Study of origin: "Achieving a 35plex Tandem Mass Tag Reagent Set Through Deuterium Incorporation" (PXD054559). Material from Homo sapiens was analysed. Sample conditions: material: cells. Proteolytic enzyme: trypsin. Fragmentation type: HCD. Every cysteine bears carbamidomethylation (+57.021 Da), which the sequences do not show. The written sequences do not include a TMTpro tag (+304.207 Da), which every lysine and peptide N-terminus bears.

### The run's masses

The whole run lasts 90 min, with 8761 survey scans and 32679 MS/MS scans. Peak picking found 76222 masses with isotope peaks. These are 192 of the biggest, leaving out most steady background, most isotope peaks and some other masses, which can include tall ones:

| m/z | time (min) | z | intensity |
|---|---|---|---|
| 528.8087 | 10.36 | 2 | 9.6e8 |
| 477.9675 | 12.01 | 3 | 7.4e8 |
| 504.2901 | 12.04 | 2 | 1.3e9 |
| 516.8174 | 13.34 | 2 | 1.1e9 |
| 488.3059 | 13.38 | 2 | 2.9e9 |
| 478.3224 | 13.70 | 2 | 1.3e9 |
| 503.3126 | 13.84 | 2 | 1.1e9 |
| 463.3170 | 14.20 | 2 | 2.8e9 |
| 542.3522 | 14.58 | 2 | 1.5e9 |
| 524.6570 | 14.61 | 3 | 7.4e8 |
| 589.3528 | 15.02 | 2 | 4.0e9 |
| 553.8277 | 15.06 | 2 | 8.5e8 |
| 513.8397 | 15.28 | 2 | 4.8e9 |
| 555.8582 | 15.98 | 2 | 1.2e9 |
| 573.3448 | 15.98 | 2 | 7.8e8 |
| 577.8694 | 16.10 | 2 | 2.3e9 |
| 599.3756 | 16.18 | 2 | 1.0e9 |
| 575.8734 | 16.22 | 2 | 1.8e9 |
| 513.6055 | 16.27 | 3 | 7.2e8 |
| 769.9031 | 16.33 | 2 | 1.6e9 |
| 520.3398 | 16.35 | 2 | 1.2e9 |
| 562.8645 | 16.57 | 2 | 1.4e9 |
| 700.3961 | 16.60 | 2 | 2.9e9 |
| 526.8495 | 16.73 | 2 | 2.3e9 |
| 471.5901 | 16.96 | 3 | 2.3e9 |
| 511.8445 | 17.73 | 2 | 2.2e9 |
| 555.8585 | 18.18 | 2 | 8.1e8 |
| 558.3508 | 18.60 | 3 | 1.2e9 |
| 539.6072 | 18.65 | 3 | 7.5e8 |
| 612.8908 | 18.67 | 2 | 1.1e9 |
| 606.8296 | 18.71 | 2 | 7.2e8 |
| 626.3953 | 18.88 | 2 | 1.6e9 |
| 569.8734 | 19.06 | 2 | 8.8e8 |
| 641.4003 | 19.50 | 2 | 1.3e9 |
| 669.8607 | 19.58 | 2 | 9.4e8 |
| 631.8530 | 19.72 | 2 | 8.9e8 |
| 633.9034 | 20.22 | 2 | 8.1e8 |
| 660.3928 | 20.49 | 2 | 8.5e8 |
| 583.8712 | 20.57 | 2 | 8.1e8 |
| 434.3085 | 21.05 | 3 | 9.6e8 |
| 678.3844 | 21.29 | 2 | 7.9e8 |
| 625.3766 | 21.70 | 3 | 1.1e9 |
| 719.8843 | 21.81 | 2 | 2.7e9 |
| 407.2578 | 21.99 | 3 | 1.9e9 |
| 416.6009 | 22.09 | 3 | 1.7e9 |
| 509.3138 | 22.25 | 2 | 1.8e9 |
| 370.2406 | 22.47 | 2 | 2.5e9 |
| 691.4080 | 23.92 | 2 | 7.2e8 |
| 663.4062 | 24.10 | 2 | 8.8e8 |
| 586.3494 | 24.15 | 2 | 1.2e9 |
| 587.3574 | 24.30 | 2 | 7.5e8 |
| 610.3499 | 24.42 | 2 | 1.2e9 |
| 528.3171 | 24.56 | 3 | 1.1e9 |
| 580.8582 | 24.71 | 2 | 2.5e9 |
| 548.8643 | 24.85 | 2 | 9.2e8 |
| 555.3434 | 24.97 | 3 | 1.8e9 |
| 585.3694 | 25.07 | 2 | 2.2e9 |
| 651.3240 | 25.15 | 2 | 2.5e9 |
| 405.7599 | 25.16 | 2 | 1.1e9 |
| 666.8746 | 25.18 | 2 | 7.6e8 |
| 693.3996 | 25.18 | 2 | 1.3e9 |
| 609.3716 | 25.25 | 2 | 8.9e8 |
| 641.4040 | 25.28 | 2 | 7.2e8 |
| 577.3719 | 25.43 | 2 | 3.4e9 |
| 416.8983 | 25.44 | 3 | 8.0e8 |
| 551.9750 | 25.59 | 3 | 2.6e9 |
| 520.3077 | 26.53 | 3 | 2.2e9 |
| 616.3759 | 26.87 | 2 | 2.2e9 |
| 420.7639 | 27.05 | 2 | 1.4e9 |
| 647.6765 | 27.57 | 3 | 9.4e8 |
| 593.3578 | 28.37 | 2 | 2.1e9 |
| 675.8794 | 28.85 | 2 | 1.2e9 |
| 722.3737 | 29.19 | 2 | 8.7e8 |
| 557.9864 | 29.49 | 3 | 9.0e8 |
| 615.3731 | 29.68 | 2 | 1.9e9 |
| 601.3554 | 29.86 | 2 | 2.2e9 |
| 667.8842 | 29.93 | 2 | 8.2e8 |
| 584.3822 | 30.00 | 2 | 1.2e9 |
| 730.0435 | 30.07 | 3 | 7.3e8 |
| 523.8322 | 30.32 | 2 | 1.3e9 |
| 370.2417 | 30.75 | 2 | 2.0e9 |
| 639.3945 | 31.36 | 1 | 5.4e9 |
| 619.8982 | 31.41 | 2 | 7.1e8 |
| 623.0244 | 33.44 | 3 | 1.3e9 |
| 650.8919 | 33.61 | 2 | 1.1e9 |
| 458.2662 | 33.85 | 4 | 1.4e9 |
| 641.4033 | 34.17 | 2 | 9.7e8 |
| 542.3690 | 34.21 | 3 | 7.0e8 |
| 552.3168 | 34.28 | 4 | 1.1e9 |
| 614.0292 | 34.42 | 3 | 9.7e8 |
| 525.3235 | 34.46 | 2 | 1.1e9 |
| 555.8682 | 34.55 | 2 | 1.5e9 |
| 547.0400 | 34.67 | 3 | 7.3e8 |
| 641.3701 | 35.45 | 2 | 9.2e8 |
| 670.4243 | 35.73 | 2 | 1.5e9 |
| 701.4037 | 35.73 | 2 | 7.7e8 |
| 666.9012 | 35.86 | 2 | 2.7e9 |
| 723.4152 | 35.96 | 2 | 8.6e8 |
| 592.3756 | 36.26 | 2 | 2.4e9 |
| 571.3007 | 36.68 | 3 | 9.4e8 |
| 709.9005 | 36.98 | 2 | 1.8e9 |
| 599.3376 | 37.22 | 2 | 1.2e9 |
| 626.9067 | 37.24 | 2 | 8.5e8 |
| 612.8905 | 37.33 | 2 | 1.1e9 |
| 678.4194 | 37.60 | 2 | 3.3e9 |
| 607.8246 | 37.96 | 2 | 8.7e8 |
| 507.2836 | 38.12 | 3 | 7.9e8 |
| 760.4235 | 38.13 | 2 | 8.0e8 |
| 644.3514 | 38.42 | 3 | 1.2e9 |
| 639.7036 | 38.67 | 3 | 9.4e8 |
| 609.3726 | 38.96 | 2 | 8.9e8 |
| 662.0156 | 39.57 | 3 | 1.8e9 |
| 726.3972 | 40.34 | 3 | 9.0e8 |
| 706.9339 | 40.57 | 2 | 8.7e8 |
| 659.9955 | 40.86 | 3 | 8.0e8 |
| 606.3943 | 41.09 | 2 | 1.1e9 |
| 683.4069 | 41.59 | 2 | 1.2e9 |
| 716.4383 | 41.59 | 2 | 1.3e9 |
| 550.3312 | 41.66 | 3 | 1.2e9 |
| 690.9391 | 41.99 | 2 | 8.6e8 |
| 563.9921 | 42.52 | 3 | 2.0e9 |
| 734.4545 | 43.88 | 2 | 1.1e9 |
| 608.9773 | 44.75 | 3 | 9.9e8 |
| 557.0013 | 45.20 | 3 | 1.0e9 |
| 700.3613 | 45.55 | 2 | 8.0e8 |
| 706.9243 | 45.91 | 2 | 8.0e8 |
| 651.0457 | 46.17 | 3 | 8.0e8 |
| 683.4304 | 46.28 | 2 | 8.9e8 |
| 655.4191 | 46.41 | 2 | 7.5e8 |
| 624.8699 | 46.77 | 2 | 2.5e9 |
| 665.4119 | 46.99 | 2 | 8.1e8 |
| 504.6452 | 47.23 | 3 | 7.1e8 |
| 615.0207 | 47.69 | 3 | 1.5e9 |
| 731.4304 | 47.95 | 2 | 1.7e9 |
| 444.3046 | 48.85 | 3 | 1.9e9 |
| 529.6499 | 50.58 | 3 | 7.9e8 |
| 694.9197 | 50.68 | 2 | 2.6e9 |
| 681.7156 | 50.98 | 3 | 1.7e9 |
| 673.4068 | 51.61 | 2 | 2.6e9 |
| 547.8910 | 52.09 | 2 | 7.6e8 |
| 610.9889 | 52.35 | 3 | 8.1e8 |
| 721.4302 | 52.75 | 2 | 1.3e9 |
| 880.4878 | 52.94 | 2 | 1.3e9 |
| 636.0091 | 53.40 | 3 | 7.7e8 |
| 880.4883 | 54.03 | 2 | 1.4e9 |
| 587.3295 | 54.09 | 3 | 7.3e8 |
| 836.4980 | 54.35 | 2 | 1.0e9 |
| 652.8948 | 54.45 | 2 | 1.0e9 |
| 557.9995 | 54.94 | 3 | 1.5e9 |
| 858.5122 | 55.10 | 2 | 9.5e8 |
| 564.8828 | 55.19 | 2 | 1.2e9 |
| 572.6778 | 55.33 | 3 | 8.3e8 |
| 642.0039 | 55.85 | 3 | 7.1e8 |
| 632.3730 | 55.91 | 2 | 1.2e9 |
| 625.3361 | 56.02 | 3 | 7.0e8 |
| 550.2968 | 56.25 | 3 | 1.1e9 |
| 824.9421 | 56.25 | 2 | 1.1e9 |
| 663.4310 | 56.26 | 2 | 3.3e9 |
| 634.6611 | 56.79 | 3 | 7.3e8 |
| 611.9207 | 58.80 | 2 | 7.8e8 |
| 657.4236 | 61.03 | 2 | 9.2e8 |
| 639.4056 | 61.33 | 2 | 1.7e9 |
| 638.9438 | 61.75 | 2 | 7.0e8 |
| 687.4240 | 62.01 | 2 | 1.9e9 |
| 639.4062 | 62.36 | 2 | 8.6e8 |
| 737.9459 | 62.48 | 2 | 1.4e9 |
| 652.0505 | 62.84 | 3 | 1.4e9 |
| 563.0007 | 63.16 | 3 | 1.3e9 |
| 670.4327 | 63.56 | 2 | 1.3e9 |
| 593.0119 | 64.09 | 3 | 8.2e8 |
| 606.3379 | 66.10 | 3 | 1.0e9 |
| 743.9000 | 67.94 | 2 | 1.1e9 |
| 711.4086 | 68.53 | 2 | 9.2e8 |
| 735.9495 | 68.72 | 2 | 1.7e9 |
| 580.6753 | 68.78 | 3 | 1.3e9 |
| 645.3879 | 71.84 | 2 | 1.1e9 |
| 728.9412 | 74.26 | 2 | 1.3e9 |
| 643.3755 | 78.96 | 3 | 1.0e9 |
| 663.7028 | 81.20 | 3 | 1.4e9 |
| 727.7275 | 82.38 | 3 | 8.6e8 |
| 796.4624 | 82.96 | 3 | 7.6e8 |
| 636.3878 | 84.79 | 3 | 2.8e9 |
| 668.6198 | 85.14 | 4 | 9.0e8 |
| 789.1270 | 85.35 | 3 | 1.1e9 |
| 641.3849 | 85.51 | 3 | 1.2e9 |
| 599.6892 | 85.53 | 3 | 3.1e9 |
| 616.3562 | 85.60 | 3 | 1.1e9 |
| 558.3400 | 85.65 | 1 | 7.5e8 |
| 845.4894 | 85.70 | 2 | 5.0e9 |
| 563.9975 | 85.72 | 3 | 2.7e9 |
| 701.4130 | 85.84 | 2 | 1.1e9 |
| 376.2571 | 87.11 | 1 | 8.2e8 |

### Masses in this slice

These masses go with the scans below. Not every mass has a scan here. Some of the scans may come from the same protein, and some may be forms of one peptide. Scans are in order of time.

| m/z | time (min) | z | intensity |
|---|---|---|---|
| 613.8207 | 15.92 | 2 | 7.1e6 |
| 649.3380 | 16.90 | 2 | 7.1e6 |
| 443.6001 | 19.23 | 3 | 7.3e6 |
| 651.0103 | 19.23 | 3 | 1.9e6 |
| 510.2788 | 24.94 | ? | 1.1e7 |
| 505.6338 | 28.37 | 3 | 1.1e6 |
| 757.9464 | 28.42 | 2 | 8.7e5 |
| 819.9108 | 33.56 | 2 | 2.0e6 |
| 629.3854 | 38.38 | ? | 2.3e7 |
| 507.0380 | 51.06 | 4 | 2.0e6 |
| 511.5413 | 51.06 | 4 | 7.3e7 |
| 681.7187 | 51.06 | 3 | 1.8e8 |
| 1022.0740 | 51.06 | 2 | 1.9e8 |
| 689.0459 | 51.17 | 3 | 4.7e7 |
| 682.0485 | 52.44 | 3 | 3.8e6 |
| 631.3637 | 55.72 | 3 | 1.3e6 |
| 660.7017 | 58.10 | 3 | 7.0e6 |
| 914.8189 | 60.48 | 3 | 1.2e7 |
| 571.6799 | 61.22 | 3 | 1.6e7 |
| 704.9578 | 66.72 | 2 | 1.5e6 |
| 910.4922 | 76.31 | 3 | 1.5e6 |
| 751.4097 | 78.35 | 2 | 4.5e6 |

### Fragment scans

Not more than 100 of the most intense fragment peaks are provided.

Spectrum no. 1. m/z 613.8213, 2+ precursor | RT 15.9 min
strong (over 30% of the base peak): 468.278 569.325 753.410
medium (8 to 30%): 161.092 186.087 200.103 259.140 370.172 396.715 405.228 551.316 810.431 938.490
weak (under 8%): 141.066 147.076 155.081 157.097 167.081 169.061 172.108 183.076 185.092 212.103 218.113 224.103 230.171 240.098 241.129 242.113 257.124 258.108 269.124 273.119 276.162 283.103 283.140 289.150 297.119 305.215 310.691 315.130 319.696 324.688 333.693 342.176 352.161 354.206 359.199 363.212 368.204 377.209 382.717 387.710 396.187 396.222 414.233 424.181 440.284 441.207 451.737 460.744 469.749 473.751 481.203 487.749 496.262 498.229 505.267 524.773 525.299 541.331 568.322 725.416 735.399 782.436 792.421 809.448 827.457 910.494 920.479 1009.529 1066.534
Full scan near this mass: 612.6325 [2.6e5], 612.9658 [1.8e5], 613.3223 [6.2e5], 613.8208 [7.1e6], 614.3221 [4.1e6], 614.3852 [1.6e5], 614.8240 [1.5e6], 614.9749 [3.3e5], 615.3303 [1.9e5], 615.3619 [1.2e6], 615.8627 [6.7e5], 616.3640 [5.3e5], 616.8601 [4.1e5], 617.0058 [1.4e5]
What each peak is:
* 161.092 = y2 +AA
* 218.113 = y3 +G
* 289.150 = y4 +A
* 468.278 = b1 +Y
* 569.325 = b2 +T
* 753.410 = b4 +PS
* 810.431 = b5 +G
* 938.490 = b6 +Q
* 1009.529 = b7 +A
* 200.103 = y3-H2O
* 551.316 = b2-H2O
* 735.399 = b4-H2O
* 792.421 = b5-H2O
* 920.479 = b6-H2O
* 440.284 = a1
* 541.331 = a2
* 725.416 = a4
* 782.436 = a5
* 910.494 = a6
* 157.097 = int PS-CO
* 167.081 = int PS-H2O
* 185.092 = int PS
* 186.087 = int GQ
* 224.103 = int PSG-H2O
* 242.113 = int PSG
* 257.124 = int GQA
* 273.119 = int SGQ
* 370.172 = int PSGQ
* 441.207 = int PSGQA
* 498.229 = int PSGQAG
* 305.215 = tag ion
Top candidate: YTPSGQAGAA
How sure: very high, 99%

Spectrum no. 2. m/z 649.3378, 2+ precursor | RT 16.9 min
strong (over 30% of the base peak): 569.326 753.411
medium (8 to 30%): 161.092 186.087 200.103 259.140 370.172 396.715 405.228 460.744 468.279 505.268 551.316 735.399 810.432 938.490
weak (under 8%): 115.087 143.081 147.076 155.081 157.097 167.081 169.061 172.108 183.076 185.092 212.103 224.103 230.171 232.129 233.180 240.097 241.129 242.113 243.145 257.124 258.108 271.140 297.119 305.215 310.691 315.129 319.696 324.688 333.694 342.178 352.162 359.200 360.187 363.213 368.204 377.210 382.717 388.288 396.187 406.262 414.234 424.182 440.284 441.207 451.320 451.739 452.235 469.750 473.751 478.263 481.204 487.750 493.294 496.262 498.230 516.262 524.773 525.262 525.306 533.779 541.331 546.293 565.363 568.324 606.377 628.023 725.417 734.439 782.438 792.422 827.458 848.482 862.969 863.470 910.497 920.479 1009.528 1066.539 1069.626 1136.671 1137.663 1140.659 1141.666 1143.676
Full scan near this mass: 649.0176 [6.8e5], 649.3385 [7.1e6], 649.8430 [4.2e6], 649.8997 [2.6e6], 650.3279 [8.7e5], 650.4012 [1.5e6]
Relative to scan 1, this peptide measures about 71.03 Da heavier. Shared peaks include scan 1's b1, b2, b4, b5, b6, b7 and y2. Shifted by that mass: that scan's y4 to 360.187 (y5 here).
What each peak is:
* 161.092 = y2 +AA
* 232.129 = y3 +A
* 360.187 = y5 +AG
* 468.279 = b1 +Y
* 569.326 = b2 +T
* 753.411 = b4 +PS
* 810.432 = b5 +G
* 938.490 = b6 +Q
* 1009.528 = b7 +A
* 1066.539 = b8 +G
* 143.081 = y2-H2O
* 271.140 = y4-H2O
* 551.316 = b2-H2O
* 735.399 = b4-H2O
* 792.422 = b5-H2O
* 920.479 = b6-H2O
* 440.284 = a1
* 541.331 = a2
* 725.417 = a4
* 782.438 = a5
* 910.497 = a6
* 157.097 = int PS-CO
* 167.081 = int PS-H2O
* 172.108 = int QA-CO
* 185.092 = int PS
* 186.087 = int GQ
* 200.103 = int QA
* 224.103 = int PSG-H2O
* 242.113 = int PSG
* 257.124 = int GQA
* 370.172 = int PSGQ
* 441.207 = int PSGQA
* 498.230 = int PSGQAG
* 305.215 = tag ion
Top candidate: YTPSGQAGAAA
How sure: very high, 99%

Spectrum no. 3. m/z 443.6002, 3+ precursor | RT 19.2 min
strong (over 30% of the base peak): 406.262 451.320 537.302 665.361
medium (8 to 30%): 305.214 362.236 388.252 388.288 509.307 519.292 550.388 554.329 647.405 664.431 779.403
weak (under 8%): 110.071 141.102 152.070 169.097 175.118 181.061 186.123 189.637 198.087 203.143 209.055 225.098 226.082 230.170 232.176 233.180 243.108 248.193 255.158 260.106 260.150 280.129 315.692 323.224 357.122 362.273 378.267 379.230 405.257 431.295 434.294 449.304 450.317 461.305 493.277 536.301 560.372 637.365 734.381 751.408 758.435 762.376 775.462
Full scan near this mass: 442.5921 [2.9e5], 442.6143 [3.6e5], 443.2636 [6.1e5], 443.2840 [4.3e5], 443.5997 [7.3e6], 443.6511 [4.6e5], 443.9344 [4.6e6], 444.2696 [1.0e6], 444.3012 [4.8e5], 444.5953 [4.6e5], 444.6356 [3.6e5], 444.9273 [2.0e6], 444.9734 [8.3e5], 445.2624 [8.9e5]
What each peak is:
* 451.320 = y1 +K
* 550.388 = y2 +V
* 664.431 = y3 +N
* 665.361 = b4
* 779.403 = b5 +N
* 434.294 = y1-NH3
* 647.405 = y3-NH3
* 762.376 = b5-NH3
* 637.365 = a4
* 751.408 = a5
* 305.214 = tag ion
Top candidate: ASAMNVK
How sure: moderate, 80%
Other contenders: another sequence or form (very low, 20%)

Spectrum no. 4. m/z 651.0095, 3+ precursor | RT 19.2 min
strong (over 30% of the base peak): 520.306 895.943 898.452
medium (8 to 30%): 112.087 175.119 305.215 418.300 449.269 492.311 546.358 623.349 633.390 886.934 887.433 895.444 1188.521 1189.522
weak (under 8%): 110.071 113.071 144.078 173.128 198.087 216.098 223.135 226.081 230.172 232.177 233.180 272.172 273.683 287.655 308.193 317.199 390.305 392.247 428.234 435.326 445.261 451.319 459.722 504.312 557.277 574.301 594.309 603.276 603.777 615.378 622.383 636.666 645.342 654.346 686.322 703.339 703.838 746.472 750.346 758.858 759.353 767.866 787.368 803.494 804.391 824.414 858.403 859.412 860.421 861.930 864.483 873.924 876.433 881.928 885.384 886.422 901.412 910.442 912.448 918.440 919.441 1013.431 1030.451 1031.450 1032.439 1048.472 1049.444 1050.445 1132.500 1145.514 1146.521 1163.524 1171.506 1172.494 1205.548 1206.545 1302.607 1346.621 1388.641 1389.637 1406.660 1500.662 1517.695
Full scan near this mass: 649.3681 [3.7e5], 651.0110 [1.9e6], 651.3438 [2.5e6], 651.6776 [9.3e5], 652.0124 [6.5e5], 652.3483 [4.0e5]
What each peak is:
* 175.119 = y1 +R
* 445.261 = y3 +NR
* 223.135 = y3^2
* 574.301 = y4 +E
* 287.655 = y4^2
* 703.339 = y5 +E
* 804.391 = y6 +T
* 918.440 = y7 +N
* 459.722 = y7^2
* 1205.548 = y10 +GTE
* 603.276 = y10^2
* 418.300 = b1 +L
* 546.358 = b2 +Q
* 633.390 = b3 +S
* 746.472 = b4 +I
* 803.494 = b5 +G
* 428.234 = y3-NH3
* 557.277 = y4-NH3
* 686.322 = y5-NH3
* 787.368 = y6-NH3
* 901.412 = y7-NH3
* 1030.451 = y8-NH3
* 1188.521 = y10-NH3
* 1388.641 = y12-NH3
* 758.858 = y13-NH3^2
* 615.378 = b3-H2O
* 390.305 = a1
* 645.342 = precursor-NH3^3
* 112.087 = imm. R-NH3
* 305.215 = tag ion
* 759.353 = y13-NH3^2 isotope
* 1389.637 = y12-NH3 isotope
Top candidate: LQSIGTENTEENRR
How sure: very high, 99%

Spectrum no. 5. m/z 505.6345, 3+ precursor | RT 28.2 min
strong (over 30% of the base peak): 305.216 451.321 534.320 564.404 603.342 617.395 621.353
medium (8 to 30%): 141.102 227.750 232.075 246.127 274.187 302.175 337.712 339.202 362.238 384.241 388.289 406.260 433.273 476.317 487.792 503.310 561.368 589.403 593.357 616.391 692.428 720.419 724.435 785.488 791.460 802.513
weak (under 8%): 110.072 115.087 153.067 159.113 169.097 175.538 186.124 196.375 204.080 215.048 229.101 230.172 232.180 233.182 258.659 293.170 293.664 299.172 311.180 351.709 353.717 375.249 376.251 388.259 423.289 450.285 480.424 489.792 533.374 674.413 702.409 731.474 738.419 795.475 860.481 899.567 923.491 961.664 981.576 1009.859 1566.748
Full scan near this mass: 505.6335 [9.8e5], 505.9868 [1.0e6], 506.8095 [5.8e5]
What each peak is:
* 451.321 = y1 +K
* 564.404 = y2 +I
* 724.435 = y3 +C
* 795.475 = y4 +A
* 981.576 = y6 +SV
* 406.260 = b1 +T
* 534.320 = b2 +Q
* 621.353 = b3 +S
* 720.419 = b4 +V
* 791.460 = b5 +A
* 603.342 = b3-H2O
* 702.409 = b4-H2O
* 593.357 = a3
* 692.428 = a4
* 204.080 = int AC-CO
* 232.075 = int AC
* 305.216 = tag ion
Top candidate: TQSVACIK
How sure: very high, 99%

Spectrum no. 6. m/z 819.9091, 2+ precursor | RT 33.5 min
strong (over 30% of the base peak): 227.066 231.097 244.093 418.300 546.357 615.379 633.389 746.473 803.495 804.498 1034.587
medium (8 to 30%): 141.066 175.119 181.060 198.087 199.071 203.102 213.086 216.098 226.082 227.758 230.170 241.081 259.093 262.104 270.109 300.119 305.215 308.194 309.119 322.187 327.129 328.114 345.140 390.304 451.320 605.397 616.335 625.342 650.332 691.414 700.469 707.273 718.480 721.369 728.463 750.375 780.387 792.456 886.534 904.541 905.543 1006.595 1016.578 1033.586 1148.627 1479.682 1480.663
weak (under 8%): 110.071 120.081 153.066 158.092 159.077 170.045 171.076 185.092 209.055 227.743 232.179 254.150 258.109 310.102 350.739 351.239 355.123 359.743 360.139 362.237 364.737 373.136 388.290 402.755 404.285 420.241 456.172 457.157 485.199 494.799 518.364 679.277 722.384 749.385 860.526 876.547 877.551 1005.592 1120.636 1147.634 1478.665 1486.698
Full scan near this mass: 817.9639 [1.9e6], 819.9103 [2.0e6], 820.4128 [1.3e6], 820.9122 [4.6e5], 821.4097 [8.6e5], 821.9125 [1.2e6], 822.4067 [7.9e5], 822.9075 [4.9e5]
Compared with scan 4, this peptide measures about 312.20 Da lighter. Recurring here: that scan's b1, b2, b3, b4 and b5. Moved by the same mass: scan 4's y4 to 262.104 (y2 here).
What each peak is:
* 262.104 = y2 +EN
* 418.300 = b1 +L
* 546.357 = b2 +Q
* 633.389 = b3 +S
* 746.473 = b4 +I
* 803.495 = b5 +G
* 904.541 = b6 +T
* 1033.586 = b7 +E
* 1147.634 = b8 +N
* 244.093 = y2-H2O
* 373.136 = y3-H2O
* 615.379 = b3-H2O
* 728.463 = b4-H2O
* 886.534 = b6-H2O
* 390.304 = a1
* 518.364 = a2
* 605.397 = a3
* 718.480 = a4
* 876.547 = a6
* 1005.592 = a7
* 327.129 = int TEN-H2O
* 345.140 = int TEN
* 360.139 = int TEE
* 305.215 = tag ion
* 1006.595 = a7 isotope
Top candidate: LQSIGTENTEEN
How sure: very high, 99%

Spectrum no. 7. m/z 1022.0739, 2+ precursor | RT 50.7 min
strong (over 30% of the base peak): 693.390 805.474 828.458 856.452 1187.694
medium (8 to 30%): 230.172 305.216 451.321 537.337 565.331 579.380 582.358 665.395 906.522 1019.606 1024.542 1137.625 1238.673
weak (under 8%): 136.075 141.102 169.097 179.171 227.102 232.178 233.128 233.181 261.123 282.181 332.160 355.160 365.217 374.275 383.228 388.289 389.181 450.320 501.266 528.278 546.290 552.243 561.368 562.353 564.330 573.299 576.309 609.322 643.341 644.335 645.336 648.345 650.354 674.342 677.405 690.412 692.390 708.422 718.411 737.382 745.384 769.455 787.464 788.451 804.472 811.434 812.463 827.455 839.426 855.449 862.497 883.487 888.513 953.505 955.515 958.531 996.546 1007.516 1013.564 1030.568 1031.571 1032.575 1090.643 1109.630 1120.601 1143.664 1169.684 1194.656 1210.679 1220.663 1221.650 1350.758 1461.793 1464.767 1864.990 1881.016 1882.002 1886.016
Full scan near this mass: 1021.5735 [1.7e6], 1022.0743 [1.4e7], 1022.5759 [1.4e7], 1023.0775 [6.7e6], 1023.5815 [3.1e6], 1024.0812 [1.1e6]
What each peak is:
* 451.321 = y1 +K
* 579.380 = y2 +Q
* 708.422 = y3 +E
* 805.474 = y4 +P
* 906.522 = y5 +T
* 1019.606 = y6 +L
* 1090.643 = y7 +A
* 1187.694 = y8 +P
* 1350.758 = y9 +Y
* 565.331 = b2 +PY
* 693.390 = b3 +Q
* 856.452 = b4 +Y
* 953.505 = b5 +P
* 1024.542 = b6 +A
* 1137.625 = b7 +L
* 1238.673 = b8 +T
* 1464.767 = b10 +PE
* 561.368 = y2-H2O
* 562.353 = y2-NH3
* 690.412 = y3-H2O
* 787.464 = y4-H2O
* 788.451 = y4-NH3
* 888.513 = y5-H2O
* 1169.684 = y8-H2O
* 1461.793 = y10-NH3
* 839.426 = b4-NH3
* 1007.516 = b6-NH3
* 1120.601 = b7-NH3
* 1220.663 = b8-H2O
* 1221.650 = b8-NH3
* 374.275 = a1
* 537.337 = a2
* 665.395 = a3
* 828.458 = a4
* 996.546 = a6
* 1109.630 = a7
* 1210.679 = a8
* 1013.564 = precursor-NH3^2
* 141.102 = int PA-CO
* 169.097 = int PA
* 227.102 = int PE
* 233.128 = int YP-CO
* 261.123 = int YP
* 282.181 = int PAL
* 332.160 = int YPA
* 355.160 = int PEQ
* 383.228 = int PALT
* 389.181 = int QYP
* 552.243 = int YQYP
* 609.322 = int PALTPE
* 136.075 = imm. Y
* 305.216 = tag ion
Top candidate: PYQYPALTPEQK
How sure: very high, 99%

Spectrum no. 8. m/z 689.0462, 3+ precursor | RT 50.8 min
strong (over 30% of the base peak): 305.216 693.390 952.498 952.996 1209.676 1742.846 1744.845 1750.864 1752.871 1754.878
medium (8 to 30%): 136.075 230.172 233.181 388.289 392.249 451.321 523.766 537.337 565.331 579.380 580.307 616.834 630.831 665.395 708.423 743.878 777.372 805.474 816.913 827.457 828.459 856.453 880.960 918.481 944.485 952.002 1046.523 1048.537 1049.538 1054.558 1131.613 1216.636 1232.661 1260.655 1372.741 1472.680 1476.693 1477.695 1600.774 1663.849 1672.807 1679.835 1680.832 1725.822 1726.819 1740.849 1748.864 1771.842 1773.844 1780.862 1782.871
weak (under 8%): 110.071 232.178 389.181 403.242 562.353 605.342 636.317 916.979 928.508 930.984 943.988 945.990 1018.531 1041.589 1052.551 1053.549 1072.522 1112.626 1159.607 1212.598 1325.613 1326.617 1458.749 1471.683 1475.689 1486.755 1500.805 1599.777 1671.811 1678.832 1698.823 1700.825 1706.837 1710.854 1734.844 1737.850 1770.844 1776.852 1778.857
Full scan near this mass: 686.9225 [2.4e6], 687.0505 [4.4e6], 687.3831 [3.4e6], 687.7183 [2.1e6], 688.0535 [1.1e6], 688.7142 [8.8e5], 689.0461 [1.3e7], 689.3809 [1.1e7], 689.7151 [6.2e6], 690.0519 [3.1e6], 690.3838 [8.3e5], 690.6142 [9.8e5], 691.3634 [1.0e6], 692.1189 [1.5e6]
What each peak is: nothing assigned
Top candidate: no confident match

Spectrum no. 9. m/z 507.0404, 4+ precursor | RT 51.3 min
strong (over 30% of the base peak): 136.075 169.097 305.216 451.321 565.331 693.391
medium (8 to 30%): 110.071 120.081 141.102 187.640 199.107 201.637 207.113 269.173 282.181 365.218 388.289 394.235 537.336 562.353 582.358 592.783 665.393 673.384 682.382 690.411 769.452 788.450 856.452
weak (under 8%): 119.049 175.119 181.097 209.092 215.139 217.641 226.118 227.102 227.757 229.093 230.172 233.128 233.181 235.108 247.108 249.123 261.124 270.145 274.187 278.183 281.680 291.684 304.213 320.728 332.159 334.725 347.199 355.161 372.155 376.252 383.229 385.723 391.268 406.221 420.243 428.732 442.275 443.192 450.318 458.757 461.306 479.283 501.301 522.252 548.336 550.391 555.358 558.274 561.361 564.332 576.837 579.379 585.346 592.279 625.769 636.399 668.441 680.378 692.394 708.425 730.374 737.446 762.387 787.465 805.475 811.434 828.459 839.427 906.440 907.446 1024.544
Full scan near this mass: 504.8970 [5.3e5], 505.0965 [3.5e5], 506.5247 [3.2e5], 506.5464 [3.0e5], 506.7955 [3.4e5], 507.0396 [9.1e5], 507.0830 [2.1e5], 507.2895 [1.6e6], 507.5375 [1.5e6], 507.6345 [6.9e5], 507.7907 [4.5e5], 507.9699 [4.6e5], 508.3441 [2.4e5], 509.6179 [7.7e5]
What each peak is: nothing assigned
Top candidate: no confident match

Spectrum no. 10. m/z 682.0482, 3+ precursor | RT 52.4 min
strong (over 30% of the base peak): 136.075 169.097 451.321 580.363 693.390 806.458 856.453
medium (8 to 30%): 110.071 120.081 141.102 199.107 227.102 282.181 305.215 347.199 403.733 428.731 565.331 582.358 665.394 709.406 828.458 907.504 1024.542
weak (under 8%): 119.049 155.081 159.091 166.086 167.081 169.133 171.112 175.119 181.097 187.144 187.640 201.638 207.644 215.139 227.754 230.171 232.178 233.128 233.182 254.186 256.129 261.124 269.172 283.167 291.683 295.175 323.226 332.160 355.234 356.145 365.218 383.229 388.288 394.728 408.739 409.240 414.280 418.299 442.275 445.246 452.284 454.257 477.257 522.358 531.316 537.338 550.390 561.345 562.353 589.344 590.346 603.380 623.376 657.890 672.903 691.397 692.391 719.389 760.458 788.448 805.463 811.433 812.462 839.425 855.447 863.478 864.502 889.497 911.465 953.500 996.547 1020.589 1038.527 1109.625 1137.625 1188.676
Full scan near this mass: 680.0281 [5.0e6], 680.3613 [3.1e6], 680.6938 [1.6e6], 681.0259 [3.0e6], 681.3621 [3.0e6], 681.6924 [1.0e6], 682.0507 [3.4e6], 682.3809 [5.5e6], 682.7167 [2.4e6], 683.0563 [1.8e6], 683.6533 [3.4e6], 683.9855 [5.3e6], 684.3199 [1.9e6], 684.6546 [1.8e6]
Against scan 7, this peptide measures about 0.99 Da heavier. The peaks in common include that scan's b2, b3, b4, b5, b6, b7 and y1. Moved by the same mass: that scan's y2 to 580.363, y3 to 709.406, y4 to 806.458, y5 to 907.504, y6 to 1020.589.
What each peak is:
* 451.321 = y1 +K
* 580.363 = y2 +Q[+0.9840]
* 709.406 = y3 +E
* 806.458 = y4 +P
* 403.733 = y4^2
* 907.504 = y5 +T
* 454.257 = y5^2
* 1020.589 = y6 +L
* 1188.676 = y8 +PA
* 565.331 = b2 +PY
* 693.390 = b3 +Q
* 856.453 = b4 +Y
* 953.500 = b5 +P
* 1024.542 = b6 +A
* 1137.625 = b7 +L
* 562.353 = y2-H2O
* 691.397 = y3-H2O
* 788.448 = y4-H2O
* 394.728 = y4-H2O^2
* 889.497 = y5-H2O
* 445.246 = y5-H2O^2
* 839.425 = b4-NH3
* 537.338 = a2
* 665.394 = a3
* 828.458 = a4
* 996.547 = a6
* 1109.625 = a7
* 141.102 = int PA-CO
* 169.097 = int PA
* 171.112 = int TP-CO
* 181.097 = int TP-H2O
* 187.144 = int LT-CO
* 199.107 = int TP
* 215.139 = int LT
* 227.102 = int PE
* 233.128 = int YP-CO
* 261.124 = int YP
* 282.181 = int PAL
* 332.160 = int YPA
* 356.145 = int PEQ[+0.9840]
* 383.229 = int PALT
* 136.075 = imm. Y
* 305.215 = tag ion
Top candidate: PYQYPALTPEQ[+0.9840]K
How sure: very high, 99%

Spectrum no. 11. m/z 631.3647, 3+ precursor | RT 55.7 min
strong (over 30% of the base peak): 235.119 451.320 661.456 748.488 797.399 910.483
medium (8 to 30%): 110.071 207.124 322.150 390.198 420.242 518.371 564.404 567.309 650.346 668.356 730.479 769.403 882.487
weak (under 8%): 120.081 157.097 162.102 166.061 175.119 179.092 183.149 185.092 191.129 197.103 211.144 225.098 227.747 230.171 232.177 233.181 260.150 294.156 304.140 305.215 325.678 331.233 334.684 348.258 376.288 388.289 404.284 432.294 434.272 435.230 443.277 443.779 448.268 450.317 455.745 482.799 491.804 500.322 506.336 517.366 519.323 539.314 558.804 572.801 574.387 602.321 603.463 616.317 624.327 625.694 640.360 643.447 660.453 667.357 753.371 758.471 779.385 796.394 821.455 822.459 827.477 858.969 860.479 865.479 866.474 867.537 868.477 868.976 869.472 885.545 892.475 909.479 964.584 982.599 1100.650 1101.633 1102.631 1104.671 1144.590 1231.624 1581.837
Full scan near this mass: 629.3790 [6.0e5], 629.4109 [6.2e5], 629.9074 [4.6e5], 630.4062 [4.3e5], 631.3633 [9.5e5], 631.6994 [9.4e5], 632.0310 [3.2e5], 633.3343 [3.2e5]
What each peak is:
* 451.320 = y1 +K
* 564.404 = y2 +L
* 661.456 = y3 +P
* 331.233 = y3^2
* 748.488 = y4 +S
* 885.545 = y5 +H
* 443.277 = y5^2
* 982.599 = y6 +P
* 491.804 = y6^2
* 420.242 = b1 +D
* 567.309 = b2 +F
* 668.356 = b3 +T
* 797.399 = b4 +E
* 910.483 = b5 +L
* 1144.590 = b7 +PH
* 572.801 = b7^2
* 1231.624 = b8 +S
* 616.317 = b8^2
* 643.447 = y3-H2O
* 730.479 = y4-H2O
* 867.537 = y5-H2O
* 434.272 = y5-H2O^2
* 964.584 = y6-H2O
* 482.799 = y6-H2O^2
* 650.346 = b3-H2O
* 779.385 = b4-H2O
* 892.475 = b5-H2O
* 539.314 = a2
* 640.360 = a3
* 769.403 = a4
* 882.487 = a5
* 625.694 = precursor-NH3^3
* 157.097 = int SP-CO
* 183.149 = int LP-CO
* 185.092 = int SP
* 197.103 = int HS-CO
* 207.124 = int PH-CO
* 211.144 = int LP
* 225.098 = int HS
* 235.119 = int PH
* 304.140 = int PHS-H2O
* 322.150 = int PHS
* 110.071 = imm. H
* 120.081 = imm. F
* 305.215 = tag ion
* 443.779 = y5^2 isotope
Top candidate: DFTELPHSPLK
How sure: very high, 99%

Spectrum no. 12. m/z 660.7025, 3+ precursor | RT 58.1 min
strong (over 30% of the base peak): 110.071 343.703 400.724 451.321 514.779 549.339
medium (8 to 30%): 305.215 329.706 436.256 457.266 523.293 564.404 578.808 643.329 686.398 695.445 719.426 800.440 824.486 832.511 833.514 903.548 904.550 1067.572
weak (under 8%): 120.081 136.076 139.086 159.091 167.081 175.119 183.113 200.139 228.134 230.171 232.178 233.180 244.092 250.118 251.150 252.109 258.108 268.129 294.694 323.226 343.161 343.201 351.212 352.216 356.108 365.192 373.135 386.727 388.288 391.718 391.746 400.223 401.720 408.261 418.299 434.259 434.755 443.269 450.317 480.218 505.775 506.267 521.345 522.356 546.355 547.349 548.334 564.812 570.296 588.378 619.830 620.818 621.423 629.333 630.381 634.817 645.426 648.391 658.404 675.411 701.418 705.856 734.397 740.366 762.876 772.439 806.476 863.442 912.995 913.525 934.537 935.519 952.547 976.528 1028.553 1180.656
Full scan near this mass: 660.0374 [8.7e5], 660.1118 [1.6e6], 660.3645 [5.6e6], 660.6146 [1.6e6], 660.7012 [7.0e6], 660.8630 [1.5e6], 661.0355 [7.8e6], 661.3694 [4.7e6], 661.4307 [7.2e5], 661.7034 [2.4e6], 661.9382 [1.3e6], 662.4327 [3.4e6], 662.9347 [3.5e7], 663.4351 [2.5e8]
What each peak is:
* 451.321 = y1 +K
* 564.404 = y2 +L
* 695.445 = y3 +M
* 824.486 = y4 +E
* 952.547 = y5 +Q
* 1067.572 = y6 +D
* 1180.656 = y7 +I
* 436.256 = b1 +M
* 549.339 = b2 +L
* 686.398 = b3 +H
* 343.703 = b3^2
* 800.440 = b4 +N
* 400.724 = b4^2
* 913.525 = b5 +I
* 457.266 = b5^2
* 1028.553 = b6 +D
* 514.779 = b6^2
* 578.808 = b7^2 +Q
* 643.329 = b8^2 +E
* 806.476 = y4-H2O
* 934.537 = y5-H2O
* 935.519 = y5-NH3
* 391.718 = b4-H2O^2
* 505.775 = b6-H2O^2
* 506.267 = b6-NH3^2
* 570.296 = b7-NH3^2
* 634.817 = b8-NH3^2
* 408.261 = a1
* 521.345 = a2
* 658.404 = a3
* 200.139 = int NI-CO
* 228.134 = int NI
* 244.092 = int DQ
* 251.150 = int LH
* 252.109 = int HN
* 258.108 = int QE
* 343.161 = int NID
* 365.192 = int LHN
* 373.135 = int DQE
* 480.218 = int HNID
* 110.071 = imm. H
* 305.215 = tag ion
Top candidate: MLHNIDQEMLK
How sure: very high, 99%

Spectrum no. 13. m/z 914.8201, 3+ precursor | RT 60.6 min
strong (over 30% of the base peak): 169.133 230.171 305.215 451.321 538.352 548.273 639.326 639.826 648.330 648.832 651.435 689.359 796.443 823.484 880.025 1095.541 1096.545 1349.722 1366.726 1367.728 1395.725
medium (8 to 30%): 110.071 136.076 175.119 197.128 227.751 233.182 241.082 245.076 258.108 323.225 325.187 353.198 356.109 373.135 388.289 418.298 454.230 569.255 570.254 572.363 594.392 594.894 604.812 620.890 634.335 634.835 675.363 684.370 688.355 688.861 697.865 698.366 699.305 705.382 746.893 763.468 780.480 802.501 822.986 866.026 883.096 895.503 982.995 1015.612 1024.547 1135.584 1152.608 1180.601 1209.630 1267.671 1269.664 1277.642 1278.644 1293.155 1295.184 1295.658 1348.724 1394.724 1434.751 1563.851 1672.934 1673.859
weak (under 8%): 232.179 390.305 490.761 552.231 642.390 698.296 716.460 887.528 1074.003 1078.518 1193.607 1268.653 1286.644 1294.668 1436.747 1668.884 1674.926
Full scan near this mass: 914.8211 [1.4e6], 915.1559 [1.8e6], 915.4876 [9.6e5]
What each peak is:
* 451.321 = y1 +K
* 538.352 = y2 +S
* 651.435 = y3 +L
* 780.480 = y4 +E
* 895.503 = y5 +D
* 1024.547 = y6 +E
* 1152.608 = y7 +Q
* 1348.724 = y9 +PV
* 705.382 = b3 +RED
* 353.198 = b3^2
* 490.761 = b5^2 +FQ
* 1095.541 = b6 +D
* 548.273 = b6^2
* 604.812 = b7^2 +I
* 1295.658 = b8 +S
* 648.330 = b8^2
* 1394.724 = b9 +V
* 697.865 = b9^2
* 1135.584 = y7-NH3
* 688.355 = b3-NH3
* 1078.518 = b6-NH3
* 1277.642 = b8-H2O
* 1278.644 = b8-NH3
* 639.326 = b8-H2O^2
* 639.826 = b8-NH3^2
* 688.861 = b9-H2O^2
* 689.359 = b9-NH3^2
* 1366.726 = a9
* 169.133 = int VP-CO
* 197.128 = int VP
* 245.076 = int ED
* 258.108 = int QE
* 325.187 = int PVQ
* 373.135 = int QED
* 454.230 = int PVQE
* 569.255 = int PVQED
* 698.296 = int PVQEDE
* 305.215 = tag ion
* 648.832 = b8^2 isotope
* 698.366 = b9^2 isotope
* 1096.545 = b6 isotope
Top candidate: REDFQDISVPVQEDELSK
How sure: very high, 99%

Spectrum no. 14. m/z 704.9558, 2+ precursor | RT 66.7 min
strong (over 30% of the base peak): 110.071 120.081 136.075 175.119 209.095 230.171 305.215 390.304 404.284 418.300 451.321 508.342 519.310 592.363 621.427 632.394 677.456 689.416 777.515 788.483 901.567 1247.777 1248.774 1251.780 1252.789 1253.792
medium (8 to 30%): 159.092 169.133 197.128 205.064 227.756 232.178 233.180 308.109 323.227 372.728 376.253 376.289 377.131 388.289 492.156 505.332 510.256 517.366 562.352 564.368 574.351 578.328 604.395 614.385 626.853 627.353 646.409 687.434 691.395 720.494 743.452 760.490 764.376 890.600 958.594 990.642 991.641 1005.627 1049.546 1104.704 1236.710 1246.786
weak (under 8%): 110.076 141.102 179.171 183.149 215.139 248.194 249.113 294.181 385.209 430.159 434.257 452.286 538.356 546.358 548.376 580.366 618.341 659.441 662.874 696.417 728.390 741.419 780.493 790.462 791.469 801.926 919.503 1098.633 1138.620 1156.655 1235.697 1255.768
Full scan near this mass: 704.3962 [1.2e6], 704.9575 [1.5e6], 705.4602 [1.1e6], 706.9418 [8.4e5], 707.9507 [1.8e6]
What each peak is:
* 451.321 = y1 +K
* 508.342 = y2 +G
* 621.427 = y3 +L
* 720.494 = y4 +V
* 777.515 = y5 +G
* 890.600 = y6 +L
* 1005.627 = y7 +D
* 404.284 = b1 +V
* 519.310 = b2 +D
* 632.394 = b3 +L
* 689.416 = b4 +G
* 788.483 = b5 +V
* 901.567 = b6 +L
* 958.594 = b7 +G
* 760.490 = y5-NH3
* 614.385 = b3-H2O
* 376.289 = a1
* 604.395 = a3
* 385.209 = int DLGV
* 305.215 = tag ion
Top candidate: VDLGVLGK
How sure: very high, 99%

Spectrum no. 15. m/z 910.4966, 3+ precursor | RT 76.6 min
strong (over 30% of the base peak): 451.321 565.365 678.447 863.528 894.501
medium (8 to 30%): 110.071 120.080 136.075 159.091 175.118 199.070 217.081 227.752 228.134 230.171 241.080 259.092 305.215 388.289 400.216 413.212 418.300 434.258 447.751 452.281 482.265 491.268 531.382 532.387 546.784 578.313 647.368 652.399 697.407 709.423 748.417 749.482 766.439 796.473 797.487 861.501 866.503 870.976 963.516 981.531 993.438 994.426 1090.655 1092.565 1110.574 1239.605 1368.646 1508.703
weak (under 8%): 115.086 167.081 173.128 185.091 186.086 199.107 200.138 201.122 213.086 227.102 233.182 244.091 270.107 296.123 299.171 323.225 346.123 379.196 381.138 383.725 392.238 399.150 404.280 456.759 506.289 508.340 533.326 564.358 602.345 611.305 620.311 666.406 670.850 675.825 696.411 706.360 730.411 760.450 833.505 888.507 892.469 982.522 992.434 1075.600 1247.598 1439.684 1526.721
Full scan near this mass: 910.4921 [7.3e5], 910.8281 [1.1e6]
What each peak is:
* 451.321 = y1 +K
* 678.447 = y3 +IN
* 749.482 = y4 +A
* 863.528 = y5 +N
* 1090.655 = y7 +NL
* 982.522 = y15^2
* 452.281 = b1 +F
* 565.365 = b2 +L
* 652.399 = b3 +S
* 709.423 = b4 +G
* 766.439 = b5 +G
* 894.501 = b6 +Q
* 981.531 = b7 +S
* 1110.574 = b8 +E
* 1239.605 = b9 +E
* 1368.646 = b10 +E
* 1439.684 = b11 +A
* 1526.721 = b12 +S
* 963.516 = b7-H2O
* 1092.565 = b8-H2O
* 1508.703 = b12-H2O
* 866.503 = a6
* 173.128 = int LS-CO
* 186.086 = int GQ
* 199.070 = int SE-H2O
* 200.138 = int IN-CO
* 201.122 = int LS
* 217.081 = int SE
* 228.134 = int IN
* 241.080 = int EE-H2O
* 259.092 = int EE
* 299.171 = int LNA
* 346.123 = int SEE
* 413.212 = int NLNA
* 120.080 = imm. F
* 305.215 = tag ion
Top candidate: FLSGGQSEEEASINLNAINK
How sure: very high, 99%

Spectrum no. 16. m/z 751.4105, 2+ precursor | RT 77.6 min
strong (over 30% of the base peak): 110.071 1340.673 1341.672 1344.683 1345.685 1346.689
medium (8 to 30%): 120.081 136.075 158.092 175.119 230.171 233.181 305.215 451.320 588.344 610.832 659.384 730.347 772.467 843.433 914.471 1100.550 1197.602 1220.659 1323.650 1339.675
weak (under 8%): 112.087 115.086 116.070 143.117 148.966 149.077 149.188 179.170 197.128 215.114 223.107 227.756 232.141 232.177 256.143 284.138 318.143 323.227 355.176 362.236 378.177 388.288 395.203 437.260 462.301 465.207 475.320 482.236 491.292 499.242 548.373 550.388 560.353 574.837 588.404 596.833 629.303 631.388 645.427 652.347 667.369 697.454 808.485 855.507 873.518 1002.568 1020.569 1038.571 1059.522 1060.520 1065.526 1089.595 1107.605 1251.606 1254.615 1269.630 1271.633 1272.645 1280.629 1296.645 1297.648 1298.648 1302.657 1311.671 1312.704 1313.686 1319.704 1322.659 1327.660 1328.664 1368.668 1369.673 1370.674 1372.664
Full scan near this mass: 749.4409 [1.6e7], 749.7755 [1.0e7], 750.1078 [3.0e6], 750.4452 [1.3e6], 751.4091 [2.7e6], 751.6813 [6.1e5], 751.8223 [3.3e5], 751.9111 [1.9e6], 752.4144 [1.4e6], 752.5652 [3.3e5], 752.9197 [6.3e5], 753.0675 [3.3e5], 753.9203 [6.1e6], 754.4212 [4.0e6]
What each peak is:
* 175.119 = y1 +R
* 232.141 = y2 +G
* 395.203 = y3 +Y
* 482.236 = y4 +S
* 629.303 = y5 +F
* 730.347 = y6 +T
* 843.433 = y7 +L
* 914.471 = y8 +A
* 1100.550 = y9 +W
* 588.344 = b2 +PW
* 659.384 = b3 +A
* 772.467 = b4 +L
* 873.518 = b5 +T
* 1107.605 = b7 +FS
* 158.092 = y1-NH3
* 215.114 = y2-NH3
* 378.177 = y3-NH3
* 465.207 = y4-NH3
* 855.507 = b5-H2O
* 1002.568 = b6-H2O
* 1089.595 = b7-H2O
* 560.353 = a2
* 631.388 = a3
* 112.087 = imm. R-NH3
* 120.081 = imm. F
* 136.075 = imm. Y
* 305.215 = tag ion
Top candidate: PWALTFSYGR
How sure: very high, 99%

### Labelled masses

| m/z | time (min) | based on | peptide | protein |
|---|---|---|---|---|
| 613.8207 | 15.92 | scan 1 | YTPSGQAGAA | ALDOA |
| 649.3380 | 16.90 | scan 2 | YTPSGQAGAAA | ALDOA |
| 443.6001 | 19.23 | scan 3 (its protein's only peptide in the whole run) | ASAMNVK (uncertain) | MYOM1, if the peptide is right (rests on one peptide) |
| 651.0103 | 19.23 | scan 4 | LQSIGTENTEENRR | ALDOA |
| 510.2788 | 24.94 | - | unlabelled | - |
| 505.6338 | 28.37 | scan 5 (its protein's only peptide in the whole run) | TQSVACIK | COG1 (rests on one peptide) |
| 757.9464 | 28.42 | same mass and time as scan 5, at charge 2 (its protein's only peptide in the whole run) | TQSVACIK | COG1 (rests on one peptide) |
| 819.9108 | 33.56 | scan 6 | LQSIGTENTEEN | ALDOA |
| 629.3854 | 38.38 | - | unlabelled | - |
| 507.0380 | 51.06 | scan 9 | unlabelled | - |
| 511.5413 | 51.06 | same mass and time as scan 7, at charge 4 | PYQYPALTPEQK | ALDOA |
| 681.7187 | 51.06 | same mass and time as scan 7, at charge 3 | PYQYPALTPEQK | ALDOA |
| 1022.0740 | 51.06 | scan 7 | PYQYPALTPEQK | ALDOA |
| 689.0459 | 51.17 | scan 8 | unlabelled | - |
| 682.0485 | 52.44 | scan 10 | PYQYPALTPEQ[+0.9840]K | ALDOA |
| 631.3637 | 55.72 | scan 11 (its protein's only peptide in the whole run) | DFTELPHSPLK | WDSUB1 (rests on one peptide) |
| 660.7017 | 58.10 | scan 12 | MLHNIDQEMLK | COPS3 |
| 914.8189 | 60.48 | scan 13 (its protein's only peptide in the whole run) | REDFQDISVPVQEDELSK | USP1 (rests on one peptide) |
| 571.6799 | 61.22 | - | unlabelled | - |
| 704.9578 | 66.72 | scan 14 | VDLGVLGK | PGM1 |
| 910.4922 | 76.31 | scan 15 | FLSGGQSEEEASINLNAINK | ALDOA |
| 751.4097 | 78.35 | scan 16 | PWALTFSYGR | ALDOA (or a close relative) |

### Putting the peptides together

- Scans 1, 2, 4, 6, 7, 10, 15 and 16: 7 peptides of Fructose-bisphosphate aldolase A (ALDOA, P04075). These scans cover residues 2-13, 44-57, 270-289, 295-304 and 343-353 of its 364 residues. 1 of the peptides could also come from a close relative.